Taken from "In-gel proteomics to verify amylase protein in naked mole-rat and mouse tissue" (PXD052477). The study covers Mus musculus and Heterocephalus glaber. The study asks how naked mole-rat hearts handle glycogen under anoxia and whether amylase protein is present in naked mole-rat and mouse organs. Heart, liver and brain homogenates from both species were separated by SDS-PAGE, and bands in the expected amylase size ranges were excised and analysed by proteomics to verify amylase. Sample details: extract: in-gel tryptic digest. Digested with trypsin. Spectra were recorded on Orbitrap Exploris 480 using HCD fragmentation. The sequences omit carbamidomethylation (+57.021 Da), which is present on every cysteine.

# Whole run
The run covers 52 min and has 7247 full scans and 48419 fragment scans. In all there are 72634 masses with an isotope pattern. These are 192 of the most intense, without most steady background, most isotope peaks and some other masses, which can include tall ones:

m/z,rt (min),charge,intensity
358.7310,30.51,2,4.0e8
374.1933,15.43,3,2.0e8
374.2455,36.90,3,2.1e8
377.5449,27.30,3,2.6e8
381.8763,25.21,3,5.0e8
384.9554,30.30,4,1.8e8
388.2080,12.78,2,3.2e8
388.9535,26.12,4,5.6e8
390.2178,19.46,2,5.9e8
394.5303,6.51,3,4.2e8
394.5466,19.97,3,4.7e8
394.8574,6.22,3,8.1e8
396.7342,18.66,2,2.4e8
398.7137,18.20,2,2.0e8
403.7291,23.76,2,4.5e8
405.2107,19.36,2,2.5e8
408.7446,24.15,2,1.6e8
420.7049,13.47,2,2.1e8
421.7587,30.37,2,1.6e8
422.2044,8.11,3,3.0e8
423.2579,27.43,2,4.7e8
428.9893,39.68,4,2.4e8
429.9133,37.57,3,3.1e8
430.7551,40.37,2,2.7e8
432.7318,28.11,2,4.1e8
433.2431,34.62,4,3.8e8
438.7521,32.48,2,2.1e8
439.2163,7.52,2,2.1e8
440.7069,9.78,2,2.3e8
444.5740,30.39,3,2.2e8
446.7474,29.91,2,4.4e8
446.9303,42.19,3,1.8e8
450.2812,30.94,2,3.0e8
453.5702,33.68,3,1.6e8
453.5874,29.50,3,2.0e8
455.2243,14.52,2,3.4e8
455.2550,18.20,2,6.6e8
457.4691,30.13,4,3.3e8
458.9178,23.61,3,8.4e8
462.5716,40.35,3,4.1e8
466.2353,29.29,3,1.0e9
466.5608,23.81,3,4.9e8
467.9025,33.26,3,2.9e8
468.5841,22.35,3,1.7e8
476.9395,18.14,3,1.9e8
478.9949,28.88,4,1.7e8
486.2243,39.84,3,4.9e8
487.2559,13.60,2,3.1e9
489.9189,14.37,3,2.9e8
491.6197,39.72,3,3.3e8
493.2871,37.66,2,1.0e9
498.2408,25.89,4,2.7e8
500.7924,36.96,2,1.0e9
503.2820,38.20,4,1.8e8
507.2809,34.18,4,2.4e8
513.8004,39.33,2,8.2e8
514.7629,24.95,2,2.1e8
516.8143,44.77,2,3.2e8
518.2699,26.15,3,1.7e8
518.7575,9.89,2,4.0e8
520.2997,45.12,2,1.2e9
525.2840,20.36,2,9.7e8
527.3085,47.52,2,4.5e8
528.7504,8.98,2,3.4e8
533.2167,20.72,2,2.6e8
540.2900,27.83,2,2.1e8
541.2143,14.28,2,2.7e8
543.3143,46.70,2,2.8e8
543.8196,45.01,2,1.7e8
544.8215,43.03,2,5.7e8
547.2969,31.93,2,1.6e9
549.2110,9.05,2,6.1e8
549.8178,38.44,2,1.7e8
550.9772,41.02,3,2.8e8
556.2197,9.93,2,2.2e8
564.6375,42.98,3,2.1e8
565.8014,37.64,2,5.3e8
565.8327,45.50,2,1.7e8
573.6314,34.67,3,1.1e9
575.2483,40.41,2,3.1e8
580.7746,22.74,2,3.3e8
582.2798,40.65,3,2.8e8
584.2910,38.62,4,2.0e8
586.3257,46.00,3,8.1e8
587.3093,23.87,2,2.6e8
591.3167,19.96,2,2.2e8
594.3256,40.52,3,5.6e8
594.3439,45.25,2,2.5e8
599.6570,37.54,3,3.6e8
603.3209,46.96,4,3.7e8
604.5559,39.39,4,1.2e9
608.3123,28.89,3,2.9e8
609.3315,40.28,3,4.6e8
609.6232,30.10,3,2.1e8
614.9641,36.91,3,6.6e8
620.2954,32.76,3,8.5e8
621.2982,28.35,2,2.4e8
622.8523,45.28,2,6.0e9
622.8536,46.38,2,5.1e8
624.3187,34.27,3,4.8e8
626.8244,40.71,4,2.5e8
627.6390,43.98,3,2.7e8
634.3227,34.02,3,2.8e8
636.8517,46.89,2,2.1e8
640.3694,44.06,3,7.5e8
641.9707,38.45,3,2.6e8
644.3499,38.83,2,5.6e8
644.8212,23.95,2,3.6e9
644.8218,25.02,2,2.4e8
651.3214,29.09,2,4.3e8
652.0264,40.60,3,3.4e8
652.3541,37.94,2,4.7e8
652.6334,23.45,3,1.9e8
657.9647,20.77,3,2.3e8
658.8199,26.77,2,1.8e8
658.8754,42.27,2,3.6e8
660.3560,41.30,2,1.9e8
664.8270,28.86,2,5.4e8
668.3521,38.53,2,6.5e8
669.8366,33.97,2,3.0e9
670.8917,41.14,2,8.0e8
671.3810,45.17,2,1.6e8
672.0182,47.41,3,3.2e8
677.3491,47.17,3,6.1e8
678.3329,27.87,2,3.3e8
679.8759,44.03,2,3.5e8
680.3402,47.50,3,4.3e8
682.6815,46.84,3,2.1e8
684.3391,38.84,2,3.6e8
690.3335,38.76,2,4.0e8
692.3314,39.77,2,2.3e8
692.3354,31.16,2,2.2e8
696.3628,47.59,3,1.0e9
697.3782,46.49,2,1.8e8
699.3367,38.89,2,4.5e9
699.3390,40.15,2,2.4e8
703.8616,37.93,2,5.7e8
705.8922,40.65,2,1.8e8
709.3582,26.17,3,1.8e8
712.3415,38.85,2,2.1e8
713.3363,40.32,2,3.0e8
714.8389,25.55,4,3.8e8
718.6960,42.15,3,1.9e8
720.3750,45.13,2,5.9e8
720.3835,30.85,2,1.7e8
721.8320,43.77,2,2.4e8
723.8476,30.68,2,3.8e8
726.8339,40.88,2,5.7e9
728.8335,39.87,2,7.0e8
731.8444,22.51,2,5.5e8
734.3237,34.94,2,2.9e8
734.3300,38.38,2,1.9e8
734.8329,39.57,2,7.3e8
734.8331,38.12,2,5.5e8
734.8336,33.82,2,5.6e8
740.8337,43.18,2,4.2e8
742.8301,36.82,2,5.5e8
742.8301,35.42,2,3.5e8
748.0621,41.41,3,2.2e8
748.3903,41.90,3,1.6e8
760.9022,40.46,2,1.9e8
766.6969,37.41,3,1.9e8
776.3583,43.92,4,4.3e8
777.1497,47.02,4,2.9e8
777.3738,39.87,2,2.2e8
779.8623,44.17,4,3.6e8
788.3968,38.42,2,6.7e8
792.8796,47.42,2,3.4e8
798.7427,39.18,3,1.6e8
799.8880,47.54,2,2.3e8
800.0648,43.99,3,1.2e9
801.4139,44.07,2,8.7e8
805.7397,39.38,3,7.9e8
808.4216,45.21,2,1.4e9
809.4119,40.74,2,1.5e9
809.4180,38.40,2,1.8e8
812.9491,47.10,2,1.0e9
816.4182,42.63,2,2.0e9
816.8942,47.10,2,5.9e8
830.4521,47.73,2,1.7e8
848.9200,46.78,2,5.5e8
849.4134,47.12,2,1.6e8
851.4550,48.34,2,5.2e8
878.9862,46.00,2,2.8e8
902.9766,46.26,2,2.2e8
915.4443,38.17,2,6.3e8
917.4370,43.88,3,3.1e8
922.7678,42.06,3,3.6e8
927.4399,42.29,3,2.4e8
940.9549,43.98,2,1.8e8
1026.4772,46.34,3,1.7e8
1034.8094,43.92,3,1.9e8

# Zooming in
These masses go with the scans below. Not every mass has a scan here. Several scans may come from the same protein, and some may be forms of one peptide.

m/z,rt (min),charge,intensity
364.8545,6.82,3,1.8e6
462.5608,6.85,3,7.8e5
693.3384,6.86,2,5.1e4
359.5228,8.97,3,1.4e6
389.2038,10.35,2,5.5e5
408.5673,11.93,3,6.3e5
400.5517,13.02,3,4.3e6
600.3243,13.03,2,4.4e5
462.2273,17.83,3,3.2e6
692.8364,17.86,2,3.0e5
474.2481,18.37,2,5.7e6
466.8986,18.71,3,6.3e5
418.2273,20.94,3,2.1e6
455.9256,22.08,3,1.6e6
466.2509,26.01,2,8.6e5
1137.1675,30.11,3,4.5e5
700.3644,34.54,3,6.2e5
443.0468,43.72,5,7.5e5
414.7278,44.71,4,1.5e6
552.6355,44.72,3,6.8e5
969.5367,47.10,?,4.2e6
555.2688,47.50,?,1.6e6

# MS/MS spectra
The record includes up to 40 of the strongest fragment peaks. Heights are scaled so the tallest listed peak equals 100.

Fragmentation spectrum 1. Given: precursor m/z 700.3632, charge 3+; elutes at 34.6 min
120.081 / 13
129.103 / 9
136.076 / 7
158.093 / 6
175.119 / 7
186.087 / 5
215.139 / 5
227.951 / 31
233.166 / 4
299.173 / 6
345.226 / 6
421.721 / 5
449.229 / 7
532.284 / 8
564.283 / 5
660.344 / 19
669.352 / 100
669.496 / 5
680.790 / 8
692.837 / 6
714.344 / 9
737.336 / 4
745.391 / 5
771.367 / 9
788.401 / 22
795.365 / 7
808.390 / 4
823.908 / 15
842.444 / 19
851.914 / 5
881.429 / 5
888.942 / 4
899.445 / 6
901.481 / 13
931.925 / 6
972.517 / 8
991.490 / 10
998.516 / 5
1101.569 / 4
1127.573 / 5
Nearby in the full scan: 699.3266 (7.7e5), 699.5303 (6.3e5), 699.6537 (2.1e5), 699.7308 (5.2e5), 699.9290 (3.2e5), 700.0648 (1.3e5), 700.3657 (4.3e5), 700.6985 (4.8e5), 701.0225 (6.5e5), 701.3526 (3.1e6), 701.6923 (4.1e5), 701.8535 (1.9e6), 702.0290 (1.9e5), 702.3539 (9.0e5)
Peak identities:
* 175.12 = y1
* 532.28 = y4
* 660.34 = y5
* 788.40 = y6
* 901.48 = y7
* 972.52 = y8
* 1101.57 = y9
* 899.45 = b8
* 998.52 = b9
* 564.28 = b10++
* 158.09 = y1-NH3
* 771.37 = y6-NH3
* 714.34 = y12-NH3++
* 881.43 = b8-H2O
* 215.14 = a2
Proposed peptide: ELGLKNEDVEALQQQQTR [90%]
Source protein: RILP-like protein 1 (Rilpl1, Q9JJC6, Mus musculus)

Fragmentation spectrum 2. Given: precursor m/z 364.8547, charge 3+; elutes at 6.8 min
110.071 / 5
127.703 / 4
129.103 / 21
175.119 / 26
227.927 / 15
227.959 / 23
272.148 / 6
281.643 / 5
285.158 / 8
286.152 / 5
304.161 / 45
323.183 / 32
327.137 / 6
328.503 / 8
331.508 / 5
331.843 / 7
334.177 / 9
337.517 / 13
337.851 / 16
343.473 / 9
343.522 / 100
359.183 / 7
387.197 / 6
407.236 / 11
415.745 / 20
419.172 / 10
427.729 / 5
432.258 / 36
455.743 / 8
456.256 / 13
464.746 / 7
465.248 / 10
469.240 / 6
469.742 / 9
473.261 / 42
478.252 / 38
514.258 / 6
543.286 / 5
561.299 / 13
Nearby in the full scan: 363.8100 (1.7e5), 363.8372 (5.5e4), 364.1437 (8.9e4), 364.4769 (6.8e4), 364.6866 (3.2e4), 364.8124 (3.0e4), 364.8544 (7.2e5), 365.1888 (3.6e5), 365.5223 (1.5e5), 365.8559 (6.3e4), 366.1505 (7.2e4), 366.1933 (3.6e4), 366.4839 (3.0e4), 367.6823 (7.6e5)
Peak identities:
* 175.12 = y1
* 304.16 = y2
* 432.26 = y3
* 561.30 = y4
* 415.75 = y6++
* 473.26 = y7++
* 419.17 = b3
* 286.15 = y2-H2O
* 543.29 = y4-H2O
* 272.15 = y4-H2O++
* 407.24 = y6-NH3++
* 464.75 = y7-NH3++
* 343.52 = p-CH4SO+++
* 359.18 = p-NH3+++
Proposed peptide: M[+15.9949]DRIEKER [99%]
Source protein: RILP-like protein 1 (Rilpl1, Q9JJC6, Mus musculus)

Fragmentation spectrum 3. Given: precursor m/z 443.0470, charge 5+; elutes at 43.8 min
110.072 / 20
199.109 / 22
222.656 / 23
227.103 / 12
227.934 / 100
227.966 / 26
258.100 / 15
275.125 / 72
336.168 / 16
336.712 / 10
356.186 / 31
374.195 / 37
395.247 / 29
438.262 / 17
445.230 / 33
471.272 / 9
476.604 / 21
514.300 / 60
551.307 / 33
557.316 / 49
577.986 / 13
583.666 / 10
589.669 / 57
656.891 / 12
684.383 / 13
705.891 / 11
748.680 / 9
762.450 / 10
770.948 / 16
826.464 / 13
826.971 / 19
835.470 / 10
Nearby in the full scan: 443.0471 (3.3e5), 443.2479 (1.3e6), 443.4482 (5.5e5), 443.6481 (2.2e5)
Peak identities:
* 222.66 = y3++
* 336.71 = y5++
* 395.25 = y9+++
* 656.89 = y10++
* 438.26 = y10+++
* 476.60 = y11+++
* 770.95 = y12++
* 514.30 = y12+++
* 835.47 = y13++
* 557.32 = y13+++
* 589.67 = y14+++
* 275.13 = b2
* 374.20 = b3
* 445.23 = b4
* 336.17 = b6++
* 826.46 = y13-H2O++
* 356.19 = b3-H2O
* 199.11 = internal PE-CO
* 227.10 = internal PE
* 110.07 = imm. H
* 826.97 = y13-H2O++ isotope
Proposed peptide: HHVAPELDELRLELDRLR [99%]
Source protein: RILP-like protein 1 (Rilpl1, Q9JJC6, Mus musculus)

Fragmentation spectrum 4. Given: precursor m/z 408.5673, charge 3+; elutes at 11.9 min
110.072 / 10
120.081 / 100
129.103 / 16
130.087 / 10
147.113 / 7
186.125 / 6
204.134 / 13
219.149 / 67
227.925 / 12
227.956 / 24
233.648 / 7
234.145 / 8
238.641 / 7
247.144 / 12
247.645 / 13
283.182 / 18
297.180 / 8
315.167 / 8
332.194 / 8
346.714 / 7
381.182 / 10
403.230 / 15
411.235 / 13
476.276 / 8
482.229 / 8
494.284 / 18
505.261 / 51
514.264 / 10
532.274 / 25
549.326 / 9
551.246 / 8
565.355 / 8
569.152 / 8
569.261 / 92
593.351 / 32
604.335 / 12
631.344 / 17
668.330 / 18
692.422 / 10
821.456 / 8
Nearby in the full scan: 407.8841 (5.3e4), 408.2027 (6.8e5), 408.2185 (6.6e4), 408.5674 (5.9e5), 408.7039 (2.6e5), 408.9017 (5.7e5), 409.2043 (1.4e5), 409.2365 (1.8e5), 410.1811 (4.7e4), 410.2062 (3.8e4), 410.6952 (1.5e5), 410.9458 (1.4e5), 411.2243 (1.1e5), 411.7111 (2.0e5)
Peak identities:
* 147.11 = y1
* 204.13 = y2
* 332.19 = y3
* 403.23 = y4
* 532.27 = y5
* 631.34 = y6
* 494.28 = b4
* 247.65 = b4++
* 593.35 = b5
* 297.18 = b5++
* 692.42 = b6
* 346.71 = b6++
* 411.24 = b7++
* 129.10 = y1-H2O
* 130.09 = y1-NH3
* 186.13 = y2-H2O
* 315.17 = y3-NH3
* 514.26 = y5-H2O
* 476.28 = b4-H2O
* 238.64 = b4-H2O++
* 565.36 = a5
* 110.07 = imm. H
Proposed peptide: HRVTVVEAQGK [99%]
Source protein: RILP-like protein 1 (Rilpl1, Q9JJC6, Mus musculus)
Likely interfering peptide: FVSTM[+15.9949]SK (2+, m/z 408.20): y2 234.15, b2 247.14, y3 381.18, y4 482.23, y5 569.26, y6 668.33

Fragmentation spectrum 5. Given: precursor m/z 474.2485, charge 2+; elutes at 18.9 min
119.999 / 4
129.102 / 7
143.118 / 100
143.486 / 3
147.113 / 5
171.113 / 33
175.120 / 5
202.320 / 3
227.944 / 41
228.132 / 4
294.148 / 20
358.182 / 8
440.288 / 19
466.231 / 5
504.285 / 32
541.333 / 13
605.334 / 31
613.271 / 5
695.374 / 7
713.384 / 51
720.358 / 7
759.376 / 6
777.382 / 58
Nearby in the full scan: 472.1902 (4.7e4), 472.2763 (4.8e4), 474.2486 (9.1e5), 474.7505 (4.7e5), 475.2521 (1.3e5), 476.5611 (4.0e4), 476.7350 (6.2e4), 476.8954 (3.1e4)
Peak identities:
* 147.11 = y1
* 294.15 = y2
* 504.29 = y4
* 605.33 = y5
* 720.36 = y6
* 777.38 = y7
* 171.11 = b2
* 228.13 = b3
* 129.10 = y1-H2O
* 440.29 = y4-CH4SO
* 541.33 = y5-CH4SO
* 713.38 = y7-CH4SO
* 759.38 = y7-H2O
* 143.12 = a2
* 358.18 = internal PIM[+15.9949]
Proposed peptide: AVGDTPIM[+15.9949]K [99%]
Source protein: Ubiquitin-like protein ATG12 (Atg12, Q9CQY1, Mus musculus)

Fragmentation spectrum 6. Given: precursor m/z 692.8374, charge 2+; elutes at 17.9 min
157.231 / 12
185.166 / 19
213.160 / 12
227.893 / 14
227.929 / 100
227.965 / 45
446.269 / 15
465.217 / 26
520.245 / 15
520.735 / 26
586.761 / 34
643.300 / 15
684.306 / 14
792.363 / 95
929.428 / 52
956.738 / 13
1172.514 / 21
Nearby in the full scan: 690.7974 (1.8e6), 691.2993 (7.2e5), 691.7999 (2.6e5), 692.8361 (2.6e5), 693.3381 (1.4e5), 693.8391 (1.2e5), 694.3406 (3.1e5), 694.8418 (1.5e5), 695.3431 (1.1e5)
Peak identities:
* 446.27 = y4
* 792.36 = y7
* 929.43 = y8
* 465.22 = y8++
* 1172.51 = y10
* 586.76 = y10++
* 643.30 = y11++
* 213.16 = b2
* 520.25 = y9-H2O++
* 520.74 = y9-NH3++
* 185.17 = a2
Proposed peptide: VIDQHGCESIAR [90%]
Source protein: RILP-like protein 1 (Rilpl1, Q9JJC6, Mus musculus)

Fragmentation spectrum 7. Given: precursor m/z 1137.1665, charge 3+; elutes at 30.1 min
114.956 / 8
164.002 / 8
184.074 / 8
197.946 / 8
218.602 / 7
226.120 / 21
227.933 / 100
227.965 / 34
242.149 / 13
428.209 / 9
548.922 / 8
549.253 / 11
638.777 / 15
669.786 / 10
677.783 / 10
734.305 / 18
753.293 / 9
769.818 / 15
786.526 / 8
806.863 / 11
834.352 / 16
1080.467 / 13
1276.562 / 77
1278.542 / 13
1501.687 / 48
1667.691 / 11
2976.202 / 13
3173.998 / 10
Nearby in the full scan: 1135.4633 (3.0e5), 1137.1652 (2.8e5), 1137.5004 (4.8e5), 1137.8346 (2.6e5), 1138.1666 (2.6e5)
Peak identities:
* 549.25 = y5
* 1276.56 = y12
* 638.78 = y12++
* 1501.69 = y14
* 242.15 = b2
* 428.21 = b4
* 1080.47 = b10
* 669.79 = b12++
* 734.31 = b13++
* 769.82 = b14++
* 1667.69 = b15
* 834.35 = b15++
* 806.86 = y15-NH3++
* 226.12 = internal QP
Proposed peptide: LQGEHSQNGEEEEAEIQPQPDGEESISDAEK [90%]
Source protein: RILP-like protein 1 (Rilpl1, Q9JJC6, Mus musculus)

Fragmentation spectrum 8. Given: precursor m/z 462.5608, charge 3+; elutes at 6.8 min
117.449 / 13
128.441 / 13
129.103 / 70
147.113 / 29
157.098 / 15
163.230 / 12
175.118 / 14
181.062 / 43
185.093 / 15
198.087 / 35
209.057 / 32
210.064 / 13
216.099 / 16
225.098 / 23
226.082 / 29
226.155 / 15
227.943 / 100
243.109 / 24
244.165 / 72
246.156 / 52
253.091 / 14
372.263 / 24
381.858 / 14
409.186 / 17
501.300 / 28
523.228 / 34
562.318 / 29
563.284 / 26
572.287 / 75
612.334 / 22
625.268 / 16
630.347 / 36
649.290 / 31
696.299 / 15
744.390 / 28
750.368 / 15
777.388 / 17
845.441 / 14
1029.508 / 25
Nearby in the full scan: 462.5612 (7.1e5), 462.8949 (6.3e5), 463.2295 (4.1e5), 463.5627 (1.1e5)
Peak identities:
* 147.11 = y1
* 244.17 = y2
* 372.26 = y3
* 501.30 = y4
* 630.35 = y5
* 744.39 = y6
* 845.44 = y7
* 572.29 = y10++
* 381.86 = y10+++
* 243.11 = b2
* 129.10 = y1-H2O
* 226.16 = y2-H2O
* 612.33 = y5-H2O
* 563.28 = y10-H2O++
* 225.10 = b2-H2O
* 226.08 = b2-NH3
* 409.19 = b4-H2O
* 523.23 = b5-H2O
* 625.27 = b6-NH3
* 157.10 = internal PS-CO
* 185.09 = internal PS
* 198.09 = internal NT-H2O
* 216.10 = internal NT
Proposed peptide: QNPSNTNEEKPK [99%]
Source protein: WW domain-binding protein 4 (Wbp4, Q61048, Mus musculus)

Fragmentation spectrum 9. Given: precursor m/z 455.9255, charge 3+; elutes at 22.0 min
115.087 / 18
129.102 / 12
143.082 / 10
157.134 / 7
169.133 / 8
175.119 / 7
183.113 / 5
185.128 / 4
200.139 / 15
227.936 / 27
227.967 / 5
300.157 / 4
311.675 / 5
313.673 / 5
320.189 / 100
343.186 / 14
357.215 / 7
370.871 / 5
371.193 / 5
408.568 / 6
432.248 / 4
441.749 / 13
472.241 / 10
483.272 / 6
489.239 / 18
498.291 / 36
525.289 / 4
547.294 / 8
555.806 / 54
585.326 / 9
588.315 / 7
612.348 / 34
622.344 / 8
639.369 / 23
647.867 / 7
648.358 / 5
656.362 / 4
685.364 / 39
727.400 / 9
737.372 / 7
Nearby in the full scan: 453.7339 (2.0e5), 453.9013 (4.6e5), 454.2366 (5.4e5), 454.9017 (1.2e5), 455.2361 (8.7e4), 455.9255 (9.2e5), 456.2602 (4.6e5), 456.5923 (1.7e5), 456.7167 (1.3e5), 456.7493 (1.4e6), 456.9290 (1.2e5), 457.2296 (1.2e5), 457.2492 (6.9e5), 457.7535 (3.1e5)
Peak identities:
* 175.12 = y1
* 639.37 = y5
* 320.19 = y5++
* 441.75 = y7++
* 498.29 = y8++
* 555.81 = y9++
* 370.87 = y9+++
* 612.35 = y10++
* 408.57 = y10+++
* 647.87 = y11++
* 432.25 = y11+++
* 143.08 = b2
* 371.19 = b4
* 727.40 = b7
* 525.29 = y4-NH3
* 622.34 = y5-NH3
* 311.68 = y5-NH3++
* 737.37 = y6-NH3
* 547.29 = y9-NH3++
* 115.09 = a2
* 157.13 = internal AL-CO
* 185.13 = internal AL
* 300.16 = internal ALD
* 357.22 = internal DLK
* 472.24 = internal DLKD
Proposed peptide: AALDLKDPNRPR [99%]
Source protein: RILP-like protein 1 (Rilpl1, Q9JJC6, Mus musculus)

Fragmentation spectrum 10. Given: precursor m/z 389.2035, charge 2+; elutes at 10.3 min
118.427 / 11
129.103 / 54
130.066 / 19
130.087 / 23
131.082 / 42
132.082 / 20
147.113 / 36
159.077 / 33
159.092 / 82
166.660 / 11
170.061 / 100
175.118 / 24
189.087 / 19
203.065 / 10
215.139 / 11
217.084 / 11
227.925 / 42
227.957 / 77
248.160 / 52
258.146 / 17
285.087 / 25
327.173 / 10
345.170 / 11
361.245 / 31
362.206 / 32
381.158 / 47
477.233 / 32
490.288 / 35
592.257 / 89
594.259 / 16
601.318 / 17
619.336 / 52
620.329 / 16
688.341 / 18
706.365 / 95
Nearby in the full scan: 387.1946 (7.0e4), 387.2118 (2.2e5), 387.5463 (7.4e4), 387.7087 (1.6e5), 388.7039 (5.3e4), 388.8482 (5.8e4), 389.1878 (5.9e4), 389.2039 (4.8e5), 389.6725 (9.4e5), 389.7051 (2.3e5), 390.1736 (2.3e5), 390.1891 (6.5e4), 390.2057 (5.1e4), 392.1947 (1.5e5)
Peak identities:
* 147.11 = y1
* 248.16 = y2
* 361.25 = y3
* 490.29 = y4
* 619.34 = y5
* 706.37 = y6
* 159.08 = b2
* 129.10 = y1-H2O
* 130.09 = y1-NH3
* 601.32 = y5-H2O
* 345.17 = y6-NH3++
* 131.08 = a2
Proposed peptide: ASEEITK [50%] or ASEELTK [50%]
Source protein: Extended synaptotagmin-2 (Esyt2, A0AAX6R2C5, Heterocephalus glaber) (or a close relative)

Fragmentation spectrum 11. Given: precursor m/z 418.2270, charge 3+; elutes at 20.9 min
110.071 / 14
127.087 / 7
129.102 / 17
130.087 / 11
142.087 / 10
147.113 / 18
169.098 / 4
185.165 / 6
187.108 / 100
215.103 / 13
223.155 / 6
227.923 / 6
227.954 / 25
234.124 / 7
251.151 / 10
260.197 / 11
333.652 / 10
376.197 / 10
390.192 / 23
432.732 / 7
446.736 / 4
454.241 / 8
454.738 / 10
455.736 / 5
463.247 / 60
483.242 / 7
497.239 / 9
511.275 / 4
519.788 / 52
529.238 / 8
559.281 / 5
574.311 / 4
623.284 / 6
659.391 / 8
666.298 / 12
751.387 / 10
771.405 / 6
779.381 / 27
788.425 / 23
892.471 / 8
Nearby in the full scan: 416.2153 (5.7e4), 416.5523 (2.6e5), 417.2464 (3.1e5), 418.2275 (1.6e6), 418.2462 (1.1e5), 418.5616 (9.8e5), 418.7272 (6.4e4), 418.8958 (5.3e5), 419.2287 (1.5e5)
Peak identities:
* 147.11 = y1
* 260.20 = y2
* 659.39 = y5
* 788.43 = y6
* 463.25 = y7++
* 519.79 = y8++
* 215.10 = b2
* 497.24 = b8++
* 129.10 = y1-H2O
* 130.09 = y1-NH3
* 771.41 = y6-NH3
* 454.24 = y7-H2O++
* 454.74 = y7-NH3++
* 511.28 = y8-NH3++
* 187.11 = a2
* 223.16 = internal LH-CO
* 251.15 = internal LH
* 529.24 = internal ERNE
* 110.07 = imm. H
Proposed peptide: DVLHERNELK [99%]
Source protein: RILP-like protein 1 (Rilpl1, Q9JJC6, Mus musculus)

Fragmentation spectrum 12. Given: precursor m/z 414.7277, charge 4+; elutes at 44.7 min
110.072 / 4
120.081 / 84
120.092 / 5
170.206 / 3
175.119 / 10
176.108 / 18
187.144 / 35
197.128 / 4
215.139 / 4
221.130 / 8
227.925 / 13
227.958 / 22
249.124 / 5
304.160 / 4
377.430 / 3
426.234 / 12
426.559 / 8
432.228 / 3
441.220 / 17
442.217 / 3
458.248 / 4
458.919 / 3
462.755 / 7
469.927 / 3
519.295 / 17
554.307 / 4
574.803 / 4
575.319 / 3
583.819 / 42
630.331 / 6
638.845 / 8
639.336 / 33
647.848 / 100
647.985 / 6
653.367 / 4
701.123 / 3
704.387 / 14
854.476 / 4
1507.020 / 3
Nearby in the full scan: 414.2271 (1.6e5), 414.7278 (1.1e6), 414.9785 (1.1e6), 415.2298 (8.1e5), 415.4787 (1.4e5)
Peak identities:
* 175.12 = y1
* 304.16 = y2
* 441.22 = y3
* 554.31 = y4
* 653.37 = y5
* 462.76 = y7++
* 519.30 = y8++
* 583.82 = y9++
* 647.85 = y10++
* 432.23 = y10+++
* 704.39 = y11++
* 469.93 = y11+++
* 249.12 = b2
* 574.80 = y9-H2O++
* 638.85 = y10-H2O++
* 639.34 = y10-NH3++
* 221.13 = a2
* 187.14 = internal TL-CO
* 197.13 = internal TL-H2O
* 215.14 = internal TL
* 110.07 = imm. H
* 120.08 = imm. F
Proposed peptide: FTLQELRDVLHER [99%]
Source protein: RILP-like protein 1 (Rilpl1, Q9JJC6, Mus musculus)

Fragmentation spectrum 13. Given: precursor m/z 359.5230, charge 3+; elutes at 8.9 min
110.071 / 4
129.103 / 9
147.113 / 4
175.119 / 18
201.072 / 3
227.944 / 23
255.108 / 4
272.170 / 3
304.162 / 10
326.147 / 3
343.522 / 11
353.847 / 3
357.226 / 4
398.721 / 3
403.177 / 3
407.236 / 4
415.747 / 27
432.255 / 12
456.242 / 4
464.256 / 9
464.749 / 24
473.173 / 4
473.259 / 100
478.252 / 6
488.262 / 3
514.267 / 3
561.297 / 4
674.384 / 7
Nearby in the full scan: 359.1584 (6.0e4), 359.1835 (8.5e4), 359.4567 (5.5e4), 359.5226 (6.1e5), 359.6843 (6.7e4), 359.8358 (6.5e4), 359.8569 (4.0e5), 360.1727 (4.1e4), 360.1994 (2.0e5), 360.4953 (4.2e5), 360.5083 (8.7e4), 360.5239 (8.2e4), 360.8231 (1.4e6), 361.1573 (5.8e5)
Against scan 2, this peptide measures about 16.00 Da lighter. Shared peaks include that scan's y1, y2, y3, y4, y6++ and y7++. Moved by the same mass: that scan's b3 to 403.18.
Peak identities:
* 175.12 = y1
* 304.16 = y2
* 432.26 = y3
* 561.30 = y4
* 674.38 = y5
* 415.75 = y6++
* 473.26 = y7++
* 403.18 = b3
* 407.24 = y6-NH3++
* 464.26 = y7-H2O++
* 464.75 = y7-NH3++
* 353.85 = p-NH3+++
Proposed peptide: MDRIEKER [99%]
Source protein: RILP-like protein 1 (Rilpl1, Q9JJC6, Mus musculus)

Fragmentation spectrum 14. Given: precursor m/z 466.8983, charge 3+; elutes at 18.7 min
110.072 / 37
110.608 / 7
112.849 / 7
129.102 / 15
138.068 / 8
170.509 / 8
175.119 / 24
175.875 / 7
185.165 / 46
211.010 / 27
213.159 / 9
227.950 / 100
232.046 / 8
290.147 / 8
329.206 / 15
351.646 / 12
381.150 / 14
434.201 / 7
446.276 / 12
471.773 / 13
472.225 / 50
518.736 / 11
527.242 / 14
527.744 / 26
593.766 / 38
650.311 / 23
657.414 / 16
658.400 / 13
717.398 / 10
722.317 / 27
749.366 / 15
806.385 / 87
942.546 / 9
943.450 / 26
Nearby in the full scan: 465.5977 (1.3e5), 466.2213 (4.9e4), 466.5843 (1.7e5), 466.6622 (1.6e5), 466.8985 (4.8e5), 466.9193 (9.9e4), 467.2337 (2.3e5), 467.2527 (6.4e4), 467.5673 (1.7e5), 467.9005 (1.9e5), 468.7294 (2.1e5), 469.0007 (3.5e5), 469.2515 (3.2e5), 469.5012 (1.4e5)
Compared with scan 6, the neutral mass is about 14.01 Da heavier. Recurring here: that scan's b2 and y4. Shifted by that mass, divided by the ion's charge: that scan's y7 to 806.39, y8 to 943.45, y8++ to 472.23, y10++ to 593.77, y11++ to 650.31.
Peak identities:
* 175.12 = y1
* 446.28 = y4
* 749.37 = y6
* 806.39 = y7
* 943.45 = y8
* 472.23 = y8++
* 593.77 = y10++
* 650.31 = y11++
* 213.16 = b2
* 527.24 = y9-H2O++
* 527.74 = y9-NH3++
* 185.17 = a2
* 381.15 = internal DQH
* 110.07 = imm. H
Proposed peptide: VIDQHGCE[+14.0157]SIAR [90%]
Source protein: RILP-like protein 1 (Rilpl1, Q9JJC6, Mus musculus)

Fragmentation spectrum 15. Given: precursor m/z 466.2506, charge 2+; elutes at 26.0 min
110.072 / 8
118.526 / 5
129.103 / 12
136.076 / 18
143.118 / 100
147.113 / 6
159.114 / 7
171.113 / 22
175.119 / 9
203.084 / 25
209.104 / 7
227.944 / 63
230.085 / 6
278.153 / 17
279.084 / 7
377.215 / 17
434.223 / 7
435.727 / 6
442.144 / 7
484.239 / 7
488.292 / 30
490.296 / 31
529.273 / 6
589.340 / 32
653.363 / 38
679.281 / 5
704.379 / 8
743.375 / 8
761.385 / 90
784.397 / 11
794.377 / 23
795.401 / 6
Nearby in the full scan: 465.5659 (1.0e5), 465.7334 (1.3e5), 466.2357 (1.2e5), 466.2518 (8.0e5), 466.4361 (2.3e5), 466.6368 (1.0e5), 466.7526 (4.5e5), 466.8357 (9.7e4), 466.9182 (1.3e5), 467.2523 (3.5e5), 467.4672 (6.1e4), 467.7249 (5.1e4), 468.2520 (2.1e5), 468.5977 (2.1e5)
Compared with scan 5, this peptide measures about 16.00 Da lighter. Recurring here: that scan's b2 and y1. Shifted by that mass: that scan's y2 to 278.15, y4 to 488.29, y5 to 589.34, y7 to 761.39.
Peak identities:
* 147.11 = y1
* 278.15 = y2
* 488.29 = y4
* 589.34 = y5
* 761.39 = y7
* 171.11 = b2
* 129.10 = y1-H2O
* 743.38 = y7-H2O
* 143.12 = a2
Proposed peptide: AVGDTPIMK [98%]
Source protein: Ubiquitin-like protein ATG12 (Atg12, Q9CQY1, Mus musculus)

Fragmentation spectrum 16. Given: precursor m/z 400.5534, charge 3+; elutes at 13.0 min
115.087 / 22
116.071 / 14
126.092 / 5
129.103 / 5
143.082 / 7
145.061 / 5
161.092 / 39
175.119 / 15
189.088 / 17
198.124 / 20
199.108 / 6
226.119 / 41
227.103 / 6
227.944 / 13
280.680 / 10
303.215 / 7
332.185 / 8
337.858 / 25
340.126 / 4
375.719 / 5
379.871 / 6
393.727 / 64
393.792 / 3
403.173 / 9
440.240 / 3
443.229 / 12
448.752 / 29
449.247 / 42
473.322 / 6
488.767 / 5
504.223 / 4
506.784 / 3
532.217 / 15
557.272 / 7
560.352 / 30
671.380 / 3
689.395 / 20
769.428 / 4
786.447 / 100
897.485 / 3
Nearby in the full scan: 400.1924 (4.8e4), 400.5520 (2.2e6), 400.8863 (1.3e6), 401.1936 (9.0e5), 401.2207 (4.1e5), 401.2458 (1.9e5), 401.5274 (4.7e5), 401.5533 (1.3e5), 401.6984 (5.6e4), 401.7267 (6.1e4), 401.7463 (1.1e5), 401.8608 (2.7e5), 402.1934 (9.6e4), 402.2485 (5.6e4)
Peak identities:
* 175.12 = y1
* 303.22 = y2
* 473.32 = y4
* 560.35 = y5
* 280.68 = y5++
* 689.40 = y6
* 786.45 = y7
* 393.73 = y7++
* 337.86 = y9+++
* 189.09 = b2
* 671.38 = y6-H2O
* 769.43 = y7-NH3
* 897.49 = y8-NH3
* 448.75 = y8-H2O++
* 449.25 = y8-NH3++
* 161.09 = a2
* 145.06 = internal SG
* 198.12 = internal PQ-CO
* 199.11 = internal PE-CO
* 226.12 = internal PQ
* 227.10 = internal PE
Proposed peptide: TSPQPESGIKR [99%]
Source protein: RILP-like protein 1 (Rilpl1, Q9JJC6, Mus musculus)

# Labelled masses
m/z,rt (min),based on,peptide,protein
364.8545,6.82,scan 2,M[+15.9949]DRIEKER,Rilpl1
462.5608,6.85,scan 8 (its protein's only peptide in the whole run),QNPSNTNEEKPK,Wbp4 (rests on one peptide)
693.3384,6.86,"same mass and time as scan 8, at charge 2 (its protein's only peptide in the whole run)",QNPSNTNEEKPK,Wbp4 (rests on one peptide)
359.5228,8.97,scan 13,MDRIEKER,Rilpl1
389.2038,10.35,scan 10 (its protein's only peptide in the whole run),ASEEITK (I or L uncertain),Esyt2 (or a close relative) (rests on one peptide)
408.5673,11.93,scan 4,HRVTVVEAQGK,Rilpl1
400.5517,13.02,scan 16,TSPQPESGIKR,Rilpl1
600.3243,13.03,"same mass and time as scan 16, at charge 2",TSPQPESGIKR,Rilpl1
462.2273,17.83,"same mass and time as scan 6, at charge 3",VIDQHGCESIAR,Rilpl1
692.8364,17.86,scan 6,VIDQHGCESIAR,Rilpl1
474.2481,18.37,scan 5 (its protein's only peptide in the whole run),AVGDTPIM[+15.9949]K,Atg12 (rests on one peptide)
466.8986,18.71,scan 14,VIDQHGCE[+14.0157]SIAR,Rilpl1
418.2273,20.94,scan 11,DVLHERNELK,Rilpl1
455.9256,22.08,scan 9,AALDLKDPNRPR,Rilpl1
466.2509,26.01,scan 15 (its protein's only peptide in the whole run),AVGDTPIMK,Atg12 (rests on one peptide)
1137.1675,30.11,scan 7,LQGEHSQNGEEEEAEIQPQPDGEESISDAEK,Rilpl1
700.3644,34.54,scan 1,ELGLKNEDVEALQQQQTR,Rilpl1
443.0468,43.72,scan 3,HHVAPELDELRLELDRLR,Rilpl1
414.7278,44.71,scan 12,FTLQELRDVLHER,Rilpl1
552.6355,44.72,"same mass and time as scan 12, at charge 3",FTLQELRDVLHER,Rilpl1
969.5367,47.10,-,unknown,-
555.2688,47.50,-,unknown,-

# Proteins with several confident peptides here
- Scans 1, 2, 3, 4, 6, 7, 9, 11, 12, 13, 14 and 16: 10 peptides of RILP-like protein 1 (Rilpl1, Q9JJC6, Mus musculus). These scans cover residues 41-52, 71-88, 92-99, 183-200, 210-220, 254-313 and 348-358 of its 406 residues.